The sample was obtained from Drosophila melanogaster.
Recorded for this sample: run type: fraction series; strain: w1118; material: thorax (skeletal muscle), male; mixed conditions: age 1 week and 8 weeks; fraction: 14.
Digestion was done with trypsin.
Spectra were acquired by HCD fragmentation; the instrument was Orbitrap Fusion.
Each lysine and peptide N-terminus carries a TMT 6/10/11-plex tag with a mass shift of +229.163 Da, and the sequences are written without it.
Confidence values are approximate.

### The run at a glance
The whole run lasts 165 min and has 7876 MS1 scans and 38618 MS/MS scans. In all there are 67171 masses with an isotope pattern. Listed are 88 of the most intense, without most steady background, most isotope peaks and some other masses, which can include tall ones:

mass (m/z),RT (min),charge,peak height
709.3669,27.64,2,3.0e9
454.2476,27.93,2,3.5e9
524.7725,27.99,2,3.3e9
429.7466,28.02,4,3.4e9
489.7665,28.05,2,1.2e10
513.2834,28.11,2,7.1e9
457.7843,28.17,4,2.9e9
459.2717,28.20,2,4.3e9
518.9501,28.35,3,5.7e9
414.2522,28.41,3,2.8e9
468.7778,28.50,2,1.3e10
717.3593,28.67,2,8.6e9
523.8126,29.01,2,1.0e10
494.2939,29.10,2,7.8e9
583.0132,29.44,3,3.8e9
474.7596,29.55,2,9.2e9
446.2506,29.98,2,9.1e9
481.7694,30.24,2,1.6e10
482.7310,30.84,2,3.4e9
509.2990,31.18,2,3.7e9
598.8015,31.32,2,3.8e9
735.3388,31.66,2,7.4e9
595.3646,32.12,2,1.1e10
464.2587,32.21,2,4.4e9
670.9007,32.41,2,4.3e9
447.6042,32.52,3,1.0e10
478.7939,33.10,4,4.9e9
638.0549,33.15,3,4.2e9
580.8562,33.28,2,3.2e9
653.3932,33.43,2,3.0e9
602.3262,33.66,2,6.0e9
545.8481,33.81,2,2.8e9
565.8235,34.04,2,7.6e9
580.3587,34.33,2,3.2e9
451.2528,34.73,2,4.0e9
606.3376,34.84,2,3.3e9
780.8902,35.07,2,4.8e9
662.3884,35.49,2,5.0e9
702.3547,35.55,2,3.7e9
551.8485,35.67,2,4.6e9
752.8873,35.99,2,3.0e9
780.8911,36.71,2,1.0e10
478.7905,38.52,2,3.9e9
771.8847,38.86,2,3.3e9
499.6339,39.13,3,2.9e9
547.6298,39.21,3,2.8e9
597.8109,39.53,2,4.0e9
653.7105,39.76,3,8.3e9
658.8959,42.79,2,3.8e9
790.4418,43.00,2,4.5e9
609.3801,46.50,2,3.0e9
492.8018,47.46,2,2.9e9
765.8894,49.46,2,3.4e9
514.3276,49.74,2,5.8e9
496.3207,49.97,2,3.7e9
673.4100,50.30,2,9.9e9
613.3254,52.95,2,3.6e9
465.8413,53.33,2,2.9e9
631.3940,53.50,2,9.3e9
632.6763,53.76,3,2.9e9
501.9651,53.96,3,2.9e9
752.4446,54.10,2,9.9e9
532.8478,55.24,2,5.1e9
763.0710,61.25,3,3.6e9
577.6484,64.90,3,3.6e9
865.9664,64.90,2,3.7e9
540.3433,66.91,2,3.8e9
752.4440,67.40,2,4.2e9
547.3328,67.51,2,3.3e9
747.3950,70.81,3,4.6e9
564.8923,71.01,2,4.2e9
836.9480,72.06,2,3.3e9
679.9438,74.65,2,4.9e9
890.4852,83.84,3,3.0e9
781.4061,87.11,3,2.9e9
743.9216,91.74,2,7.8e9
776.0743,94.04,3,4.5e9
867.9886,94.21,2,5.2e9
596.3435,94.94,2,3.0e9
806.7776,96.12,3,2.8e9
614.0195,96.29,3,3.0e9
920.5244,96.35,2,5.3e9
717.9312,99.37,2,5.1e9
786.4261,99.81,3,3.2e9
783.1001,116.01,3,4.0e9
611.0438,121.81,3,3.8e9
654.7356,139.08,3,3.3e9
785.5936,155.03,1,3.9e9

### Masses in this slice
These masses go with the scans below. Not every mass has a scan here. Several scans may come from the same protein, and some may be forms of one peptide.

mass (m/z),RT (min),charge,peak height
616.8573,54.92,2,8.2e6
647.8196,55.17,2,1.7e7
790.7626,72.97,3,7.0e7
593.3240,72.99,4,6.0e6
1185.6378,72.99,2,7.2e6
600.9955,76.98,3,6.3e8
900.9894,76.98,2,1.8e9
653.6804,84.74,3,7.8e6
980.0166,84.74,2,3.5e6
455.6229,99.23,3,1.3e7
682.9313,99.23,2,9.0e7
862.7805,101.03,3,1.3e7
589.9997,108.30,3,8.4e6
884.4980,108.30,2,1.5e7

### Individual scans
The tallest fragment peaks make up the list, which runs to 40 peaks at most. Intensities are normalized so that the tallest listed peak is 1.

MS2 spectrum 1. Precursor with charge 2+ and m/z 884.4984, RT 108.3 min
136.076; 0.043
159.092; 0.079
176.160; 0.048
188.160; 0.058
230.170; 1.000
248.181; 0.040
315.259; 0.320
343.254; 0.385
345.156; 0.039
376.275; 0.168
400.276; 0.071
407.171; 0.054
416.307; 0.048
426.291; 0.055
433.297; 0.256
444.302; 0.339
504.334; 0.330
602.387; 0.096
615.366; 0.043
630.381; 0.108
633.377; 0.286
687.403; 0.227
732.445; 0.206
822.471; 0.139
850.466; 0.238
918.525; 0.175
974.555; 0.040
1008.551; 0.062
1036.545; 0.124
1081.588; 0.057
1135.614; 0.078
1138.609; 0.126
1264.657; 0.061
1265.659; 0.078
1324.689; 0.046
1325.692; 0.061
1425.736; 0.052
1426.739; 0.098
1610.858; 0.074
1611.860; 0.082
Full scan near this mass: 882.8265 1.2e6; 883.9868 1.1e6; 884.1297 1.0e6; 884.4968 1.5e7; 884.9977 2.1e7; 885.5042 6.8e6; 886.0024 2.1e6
Assigned peaks:
- imm(Y), 136.076
- imm(W), 159.092
- cleaved tag, 230.170
- a1, 315.259
- b1, 343.254
- internal TWG, 345.156
- y1, 376.275
- internal WGY, 407.171
- a2, 416.307
- b2-H2O, 426.291
- y2, 433.297
- b2, 444.302
- y3, 504.334
- a3, 602.387
- y4-H2O, 615.366
- b3, 630.381
- y4, 633.377
- b4, 687.403
- y5, 732.445
- a5, 822.471
- b5, 850.466
- y6, 918.525
- a6, 1008.551
- b6, 1036.545
- y7, 1081.588
- b7, 1135.614
- y8, 1138.609
- b8, 1264.657
- b8 13C, 1265.659
- y9, 1324.689
- y9 13C, 1325.692
- y10, 1425.736
ID: ITWGYWVEAGK
Estimated confidence: very high, 99%
Source protein: lysozyme (CG6435-RA, B6IDP7)

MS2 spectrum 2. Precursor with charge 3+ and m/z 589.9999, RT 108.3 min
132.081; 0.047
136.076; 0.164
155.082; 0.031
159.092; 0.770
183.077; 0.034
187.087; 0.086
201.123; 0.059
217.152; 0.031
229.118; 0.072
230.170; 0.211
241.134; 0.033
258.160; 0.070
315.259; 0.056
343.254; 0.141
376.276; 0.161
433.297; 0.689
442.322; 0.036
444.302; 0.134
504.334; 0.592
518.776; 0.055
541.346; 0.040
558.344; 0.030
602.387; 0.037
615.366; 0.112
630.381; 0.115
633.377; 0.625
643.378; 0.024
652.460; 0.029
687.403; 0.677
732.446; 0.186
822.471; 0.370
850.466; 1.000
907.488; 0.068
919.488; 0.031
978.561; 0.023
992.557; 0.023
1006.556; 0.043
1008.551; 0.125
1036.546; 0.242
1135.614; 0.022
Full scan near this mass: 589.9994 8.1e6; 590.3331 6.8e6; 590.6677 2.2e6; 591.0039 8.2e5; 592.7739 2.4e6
The same neutral mass as scan 1, at another charge and at about the same time. Recurring here: that scan's b5, b6, b7, y1, y2, y3, y4 and y5.
Assigned peaks:
- imm(Y), 136.076
- imm(W), 159.092
- internal VE-CO, 201.123
- y2++, 217.152
- internal VE, 229.118
- cleaved tag, 230.170
- a1, 315.259
- b1, 343.254
- y1, 376.276
- y2, 433.297
- b2, 444.302
- y3, 504.334
- a3, 602.387
- y4-H2O, 615.366
- b3, 630.381
- y4, 633.377
- b4, 687.403
- y5, 732.446
- a5, 822.471
- b5, 850.466
- a6, 1008.551
- b6, 1036.546
- b7, 1135.614
ID: ITWGYWVEAGK
Estimated confidence: very high, 99%
Source protein: lysozyme (CG6435-RA, B6IDP7)

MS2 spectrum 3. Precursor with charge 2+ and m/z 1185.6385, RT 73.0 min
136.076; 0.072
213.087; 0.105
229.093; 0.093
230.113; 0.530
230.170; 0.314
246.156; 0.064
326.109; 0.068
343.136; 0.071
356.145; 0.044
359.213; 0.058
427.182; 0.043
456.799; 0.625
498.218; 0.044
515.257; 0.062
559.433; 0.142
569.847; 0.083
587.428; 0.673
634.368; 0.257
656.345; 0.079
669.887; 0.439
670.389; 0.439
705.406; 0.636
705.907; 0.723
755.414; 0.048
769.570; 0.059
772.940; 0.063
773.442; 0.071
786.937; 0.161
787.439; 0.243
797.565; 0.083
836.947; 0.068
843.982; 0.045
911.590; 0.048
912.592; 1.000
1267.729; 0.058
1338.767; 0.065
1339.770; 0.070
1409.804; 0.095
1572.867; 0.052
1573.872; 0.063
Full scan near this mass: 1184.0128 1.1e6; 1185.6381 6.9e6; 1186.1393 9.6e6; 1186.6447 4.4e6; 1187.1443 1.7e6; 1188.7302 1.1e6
Assigned peaks:
- imm(Y), 136.076
- y2-NH3, 213.087
- internal NN, 229.093
- y2, 230.113
- cleaved tag, 230.170
- internal NNGG, 343.136
- internal PEE, 356.145
- internal PEEA, 427.182
- internal PEEAA, 498.218
- a1, 559.433
- b1, 587.428
- b9++, 705.406
- b9++ 13C, 705.907
- a3, 769.570
- b10++, 786.937
- b10++ 13C, 787.439
- b3, 797.565
- b4, 912.592
- b7, 1267.729
- b8, 1338.767
- b8 13C, 1339.770
- b9, 1409.804
- b10, 1572.867
- b10 13C, 1573.872
ID: KPIDPEEAAYINNGGIPN
Estimated confidence: high, 90%
Source protein: GM12693p (Dmel\CG44242, B7YZH7)

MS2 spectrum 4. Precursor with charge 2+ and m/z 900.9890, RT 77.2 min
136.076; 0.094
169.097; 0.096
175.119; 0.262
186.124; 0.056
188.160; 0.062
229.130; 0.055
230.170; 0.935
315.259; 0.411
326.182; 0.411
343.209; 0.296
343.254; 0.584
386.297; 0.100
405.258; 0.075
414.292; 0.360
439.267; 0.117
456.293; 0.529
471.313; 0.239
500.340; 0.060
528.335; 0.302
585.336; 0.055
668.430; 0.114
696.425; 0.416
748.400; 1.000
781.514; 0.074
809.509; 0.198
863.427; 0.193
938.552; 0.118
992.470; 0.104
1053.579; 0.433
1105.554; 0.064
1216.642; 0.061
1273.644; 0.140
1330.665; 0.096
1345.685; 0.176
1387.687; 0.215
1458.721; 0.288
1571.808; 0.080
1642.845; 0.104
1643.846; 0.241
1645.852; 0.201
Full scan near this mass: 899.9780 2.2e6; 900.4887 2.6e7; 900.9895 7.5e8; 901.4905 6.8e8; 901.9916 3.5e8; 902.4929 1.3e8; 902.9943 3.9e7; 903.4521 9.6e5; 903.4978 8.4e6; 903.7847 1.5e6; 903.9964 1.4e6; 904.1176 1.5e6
Assigned peaks:
- imm(Y), 136.076
- internal PA, 169.097
- y1, 175.119
- y2-NH3, 229.130
- cleaved tag, 230.170
- a1, 315.259
- y3-NH3, 326.182
- y3, 343.209
- b1, 343.254
- a2, 386.297
- b2, 414.292
- y4-NH3, 439.267
- y4, 456.293
- b3, 471.313
- a4, 500.340
- b4, 528.335
- y5, 585.336
- a6, 668.430
- b6, 696.425
- y6, 748.400
- a7, 781.514
- b7, 809.509
- y7, 863.427
- b8, 938.552
- y8, 992.470
- b9, 1053.579
- y9, 1105.554
- b10, 1216.642
- y11, 1273.644
- y12, 1330.665
- b11, 1345.685
- y13, 1387.687
- y14, 1458.721
ID: LAGGPAIEDYELPAR
Estimated confidence: very high, 99%
Source protein: GM12693p (Dmel\CG44242, B7YZH7)

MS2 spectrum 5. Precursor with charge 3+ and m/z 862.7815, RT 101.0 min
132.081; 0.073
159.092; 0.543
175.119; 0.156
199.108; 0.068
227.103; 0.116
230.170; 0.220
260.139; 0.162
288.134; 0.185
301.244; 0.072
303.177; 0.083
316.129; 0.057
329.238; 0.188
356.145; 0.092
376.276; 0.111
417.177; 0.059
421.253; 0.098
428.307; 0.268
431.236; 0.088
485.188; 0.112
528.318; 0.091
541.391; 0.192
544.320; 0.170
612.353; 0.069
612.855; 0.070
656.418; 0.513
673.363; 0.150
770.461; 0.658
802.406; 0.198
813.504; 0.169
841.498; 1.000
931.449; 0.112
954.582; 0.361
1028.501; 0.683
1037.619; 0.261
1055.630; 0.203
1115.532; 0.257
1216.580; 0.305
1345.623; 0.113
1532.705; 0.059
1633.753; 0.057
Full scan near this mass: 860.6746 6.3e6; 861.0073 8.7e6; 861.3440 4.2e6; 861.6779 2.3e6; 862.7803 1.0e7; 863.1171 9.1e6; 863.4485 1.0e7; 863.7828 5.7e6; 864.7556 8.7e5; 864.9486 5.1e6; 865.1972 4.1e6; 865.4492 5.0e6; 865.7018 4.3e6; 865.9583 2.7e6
Assigned peaks:
- imm(W), 159.092
- y1, 175.119
- internal PE-CO, 199.108
- internal PE, 227.103
- cleaved tag, 230.170
- internal TW-CO, 260.139
- internal TW, 288.134
- a1, 301.244
- y2, 303.177
- internal WE, 316.129
- b1, 329.238
- internal PEE, 356.145
- internal TWE, 417.177
- b2, 428.307
- y3, 431.236
- internal PEEE, 485.188
- b3, 541.391
- y4, 544.320
- b4, 656.418
- y5, 673.363
- b5, 770.461
- y6, 802.406
- a6, 813.504
- b6, 841.498
- y7, 931.449
- b7, 954.582
- y8, 1028.501
- b8-H2O, 1037.619
- b8, 1055.630
- y9, 1115.532
- y10, 1216.580
- y11, 1345.623
ID: VVLDNAITWETSPEEELQQR
Estimated confidence: very high, 99%
Source protein: LP02760p (Syx8, Q6NP24)

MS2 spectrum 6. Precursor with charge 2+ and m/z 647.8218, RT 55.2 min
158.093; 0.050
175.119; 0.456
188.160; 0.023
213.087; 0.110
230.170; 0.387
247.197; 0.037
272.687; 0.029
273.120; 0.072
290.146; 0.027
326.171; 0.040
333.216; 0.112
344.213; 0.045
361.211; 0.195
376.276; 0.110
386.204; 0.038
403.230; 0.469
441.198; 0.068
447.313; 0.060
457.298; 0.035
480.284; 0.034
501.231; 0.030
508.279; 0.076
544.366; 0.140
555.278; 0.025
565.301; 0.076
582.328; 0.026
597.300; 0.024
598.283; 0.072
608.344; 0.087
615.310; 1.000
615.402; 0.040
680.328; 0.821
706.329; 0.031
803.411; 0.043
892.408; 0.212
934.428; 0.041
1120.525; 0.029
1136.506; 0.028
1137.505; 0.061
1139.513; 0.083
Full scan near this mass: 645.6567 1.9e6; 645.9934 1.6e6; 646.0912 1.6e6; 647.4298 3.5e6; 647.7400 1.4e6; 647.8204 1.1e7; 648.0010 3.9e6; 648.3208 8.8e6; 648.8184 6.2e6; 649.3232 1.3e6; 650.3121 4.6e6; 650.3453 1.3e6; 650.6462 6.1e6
Assigned peaks:
- y1-NH3, 158.093
- y1, 175.119
- internal DP, 213.087
- cleaved tag, 230.170
- y2-NH3, 273.120
- y2, 290.146
- internal PDL, 326.171
- a1, 333.216
- b1, 361.211
- y3-NH3, 386.204
- y3, 403.230
- internal DPDL, 441.198
- a2, 480.284
- y4-NH3, 501.231
- b2, 508.279
- b3, 565.301
- y5-H2O, 597.300
- y5-NH3, 598.283
- y5, 615.310
- b4, 680.328
- b6, 892.408
- y8, 934.428
- b8, 1120.525
ID: MFGDPDLDR
Estimated confidence: very high, 99%
Source protein: Mitochondrial import inner membrane translocase subunit Tim22 (Tim22, Q8IN78)

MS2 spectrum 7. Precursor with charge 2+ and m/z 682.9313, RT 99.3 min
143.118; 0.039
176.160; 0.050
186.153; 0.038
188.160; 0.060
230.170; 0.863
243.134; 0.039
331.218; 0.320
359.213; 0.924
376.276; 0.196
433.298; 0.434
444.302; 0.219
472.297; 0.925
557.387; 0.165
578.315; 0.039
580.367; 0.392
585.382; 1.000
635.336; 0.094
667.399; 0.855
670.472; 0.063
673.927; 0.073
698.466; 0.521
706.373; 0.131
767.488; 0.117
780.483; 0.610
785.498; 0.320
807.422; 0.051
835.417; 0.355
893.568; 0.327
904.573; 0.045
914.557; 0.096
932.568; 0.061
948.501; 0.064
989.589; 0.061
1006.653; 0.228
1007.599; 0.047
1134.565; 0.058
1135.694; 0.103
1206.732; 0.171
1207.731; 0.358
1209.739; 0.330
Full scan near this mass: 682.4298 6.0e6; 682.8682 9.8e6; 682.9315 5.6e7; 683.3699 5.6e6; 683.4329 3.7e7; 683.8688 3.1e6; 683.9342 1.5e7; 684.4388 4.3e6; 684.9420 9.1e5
Assigned peaks:
- cleaved tag, 230.170
- a1, 331.218
- b1, 359.213
- y1, 376.276
- y2, 433.298
- a2, 444.302
- b2, 472.297
- a3, 557.387
- y3, 580.367
- b3, 585.382
- y4, 667.399
- a4, 670.472
- parent-H2O++, 673.927
- b4, 698.466
- b5-H2O, 767.488
- y5, 780.483
- b5, 785.498
- y6, 893.568
- a6, 904.573
- b6-H2O, 914.557
- b6, 932.568
- b7, 989.589
- y7, 1006.653
ID: ELLLSFGK
Estimated confidence: very high, 99%
Source protein: Splicing factor U2AF 50 kDa subunit (U2af50, Q24562)

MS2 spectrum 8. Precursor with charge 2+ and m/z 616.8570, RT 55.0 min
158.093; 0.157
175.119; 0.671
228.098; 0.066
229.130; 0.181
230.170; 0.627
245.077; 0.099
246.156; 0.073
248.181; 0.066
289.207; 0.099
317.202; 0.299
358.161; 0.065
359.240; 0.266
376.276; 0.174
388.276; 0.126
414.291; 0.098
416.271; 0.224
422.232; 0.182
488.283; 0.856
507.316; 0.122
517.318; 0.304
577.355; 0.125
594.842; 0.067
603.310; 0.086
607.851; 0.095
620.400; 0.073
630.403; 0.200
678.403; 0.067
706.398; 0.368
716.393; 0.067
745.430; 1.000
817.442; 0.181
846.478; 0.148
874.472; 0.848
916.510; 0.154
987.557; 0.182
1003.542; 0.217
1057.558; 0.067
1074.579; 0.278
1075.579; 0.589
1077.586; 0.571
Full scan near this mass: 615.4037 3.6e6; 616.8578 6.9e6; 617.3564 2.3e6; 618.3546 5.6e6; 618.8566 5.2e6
Assigned peaks:
- y1-NH3, 158.093
- y1, 175.119
- y2-NH3, 229.130
- cleaved tag, 230.170
- internal DE, 245.077
- y2, 246.156
- a1, 289.207
- b1, 317.202
- internal LDE, 358.161
- y3, 359.240
- a2, 388.276
- b2, 416.271
- y4, 488.283
- b3, 517.318
- y5, 603.310
- parent-H2O++, 607.851
- b4, 630.403
- y6, 716.393
- b5, 745.430
- y7, 817.442
- a6, 846.478
- b6, 874.472
- y8, 916.510
- b7, 987.557
ID: SVTLDELAR
Estimated confidence: very high, 99%
Source protein: Dihydroxyacetone phosphate acyltransferase (Gnpat, A0A0B4KHK0)

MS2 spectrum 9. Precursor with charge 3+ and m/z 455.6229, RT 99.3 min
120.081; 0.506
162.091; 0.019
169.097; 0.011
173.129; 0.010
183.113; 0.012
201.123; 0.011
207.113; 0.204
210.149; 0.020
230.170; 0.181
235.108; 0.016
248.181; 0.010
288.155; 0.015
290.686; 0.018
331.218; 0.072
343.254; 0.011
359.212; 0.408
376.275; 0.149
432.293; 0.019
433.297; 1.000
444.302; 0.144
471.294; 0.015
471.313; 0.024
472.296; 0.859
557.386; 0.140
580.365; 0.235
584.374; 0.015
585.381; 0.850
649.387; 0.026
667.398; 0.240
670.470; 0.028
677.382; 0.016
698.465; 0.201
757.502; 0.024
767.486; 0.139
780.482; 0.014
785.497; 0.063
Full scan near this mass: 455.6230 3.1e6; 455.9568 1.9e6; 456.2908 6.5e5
The same neutral mass as scan 7, at another charge and at about the same time. The peaks in common include that scan's b3, b4, b5, y1, y2, y3, y4 and y5.
Assigned peaks:
- imm(F), 120.081
- internal LS-CO, 173.129
- internal LS-H2O, 183.113
- internal LS, 201.123
- internal SF-CO, 207.113
- cleaved tag, 230.170
- internal SF, 235.108
- y3++, 290.686
- a1, 331.218
- b1, 359.212
- y1, 376.275
- y2, 433.297
- a2, 444.302
- b2, 472.296
- a3, 557.386
- y3, 580.365
- b3, 585.381
- y4-H2O, 649.387
- y4, 667.398
- a4, 670.470
- b4, 698.465
- a5, 757.502
- b5-H2O, 767.486
- y5, 780.482
- b5, 785.497
ID: ELLLSFGK
Estimated confidence: very high, 99%
Source protein: Splicing factor U2AF 50 kDa subunit (U2af50, Q24562)

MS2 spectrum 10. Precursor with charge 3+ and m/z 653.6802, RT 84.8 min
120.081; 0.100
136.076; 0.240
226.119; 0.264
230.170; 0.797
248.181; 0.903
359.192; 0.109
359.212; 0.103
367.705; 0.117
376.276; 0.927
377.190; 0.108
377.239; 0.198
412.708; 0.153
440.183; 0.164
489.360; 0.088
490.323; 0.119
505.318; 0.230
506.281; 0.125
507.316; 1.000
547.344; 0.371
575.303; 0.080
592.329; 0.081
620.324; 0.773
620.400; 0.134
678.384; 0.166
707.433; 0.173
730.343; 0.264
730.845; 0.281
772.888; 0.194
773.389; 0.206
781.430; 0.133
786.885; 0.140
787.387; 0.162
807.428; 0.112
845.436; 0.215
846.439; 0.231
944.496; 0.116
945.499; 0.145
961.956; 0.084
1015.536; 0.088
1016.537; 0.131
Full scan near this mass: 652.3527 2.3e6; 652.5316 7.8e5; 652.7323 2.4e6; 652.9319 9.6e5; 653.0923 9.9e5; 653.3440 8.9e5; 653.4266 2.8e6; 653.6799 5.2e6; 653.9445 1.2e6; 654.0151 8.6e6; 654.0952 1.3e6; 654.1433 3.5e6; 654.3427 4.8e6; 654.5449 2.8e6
Assigned peaks:
- imm(F), 120.081
- imm(Y), 136.076
- cleaved tag, 230.170
- b1, 359.212
- y1, 376.276
- internal YEF, 440.183
- y2, 505.318
- b2, 506.281
- a3, 592.329
- b3, 620.324
- y4, 781.430
- b5, 845.436
- b5 13C, 846.439
- b6, 944.496
- b7, 1015.536
ID: EFNPQVAYEFEK
Estimated confidence: very high, 99%
Source protein: Dihydroxyacetone phosphate acyltransferase (Gnpat, A0A0B4KHK0)

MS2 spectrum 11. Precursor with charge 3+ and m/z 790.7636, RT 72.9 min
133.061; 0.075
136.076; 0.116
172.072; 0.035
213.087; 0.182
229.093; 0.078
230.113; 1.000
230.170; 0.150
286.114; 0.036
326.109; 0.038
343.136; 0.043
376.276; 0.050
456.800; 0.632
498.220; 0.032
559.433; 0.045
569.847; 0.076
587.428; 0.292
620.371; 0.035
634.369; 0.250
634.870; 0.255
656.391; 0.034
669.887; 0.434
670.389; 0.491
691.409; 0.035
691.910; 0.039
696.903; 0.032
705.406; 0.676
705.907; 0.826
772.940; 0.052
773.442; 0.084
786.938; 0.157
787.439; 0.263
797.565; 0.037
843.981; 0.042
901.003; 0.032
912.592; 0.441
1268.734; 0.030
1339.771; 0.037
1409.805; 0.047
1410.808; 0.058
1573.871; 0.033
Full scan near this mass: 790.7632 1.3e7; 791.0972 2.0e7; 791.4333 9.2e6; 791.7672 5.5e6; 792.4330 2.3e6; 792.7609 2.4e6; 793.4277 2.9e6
Same neutral mass as scan 3, at another charge and at about the same time. Recurring here: that scan's b1, b3, b4, b9, b9++, b10++ and y2.
Assigned peaks:
- y1, 133.061
- imm(Y), 136.076
- internal NG, 172.072
- y2-NH3, 213.087
- internal NN, 229.093
- y2, 230.113
- cleaved tag, 230.170
- internal NNG, 286.114
- internal NNGG, 343.136
- b4++, 456.800
- internal PEEAA, 498.220
- a1, 559.433
- b6++, 569.847
- b1, 587.428
- b7++, 634.369
- b7++ 13C, 634.870
- b8++, 669.887
- b8++ 13C, 670.389
- b9++, 705.406
- b9++ 13C, 705.907
- b10++, 786.938
- b10++ 13C, 787.439
- b3, 797.565
- b4, 912.592
- b9, 1409.805
- b9 13C, 1410.808
ID: KPIDPEEAAYINNGGIPN
Estimated confidence: very high, 99%
Source protein: GM12693p (Dmel\CG44242, B7YZH7)

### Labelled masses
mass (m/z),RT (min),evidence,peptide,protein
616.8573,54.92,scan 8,SVTLDELAR,Gnpat
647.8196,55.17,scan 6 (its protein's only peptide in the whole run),MFGDPDLDR,Tim22 (rests on one peptide)
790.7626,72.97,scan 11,KPIDPEEAAYINNGGIPN,GM12693p (B7YZH7)
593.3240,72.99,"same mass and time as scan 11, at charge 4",KPIDPEEAAYINNGGIPN,GM12693p (B7YZH7)
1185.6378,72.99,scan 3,KPIDPEEAAYINNGGIPN,GM12693p (B7YZH7)
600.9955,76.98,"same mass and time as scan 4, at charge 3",LAGGPAIEDYELPAR,GM12693p (B7YZH7)
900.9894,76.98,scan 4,LAGGPAIEDYELPAR,GM12693p (B7YZH7)
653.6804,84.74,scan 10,EFNPQVAYEFEK,Gnpat
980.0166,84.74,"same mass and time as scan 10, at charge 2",EFNPQVAYEFEK,Gnpat
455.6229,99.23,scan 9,ELLLSFGK,U2af50
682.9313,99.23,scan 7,ELLLSFGK,U2af50
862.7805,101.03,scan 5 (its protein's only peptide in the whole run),VVLDNAITWETSPEEELQQR,Syx8 (rests on one peptide)
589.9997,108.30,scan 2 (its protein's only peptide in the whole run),ITWGYWVEAGK,lysozyme (B6IDP7) (rests on one peptide)
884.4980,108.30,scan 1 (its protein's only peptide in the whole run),ITWGYWVEAGK,lysozyme (B6IDP7) (rests on one peptide)

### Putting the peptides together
- Scans 3, 4 and 11: 2 peptides of GM12693p (Dmel\CG44242, B7YZH7). These scans cover residues 35-49 and 53-70 of its 70 residues.
- Scans 8 and 10: 2 peptides of Dihydroxyacetone phosphate acyltransferase (Gnpat, A0A0B4KHK0). These scans cover residues 52-63 and 401-409 of its 807 residues.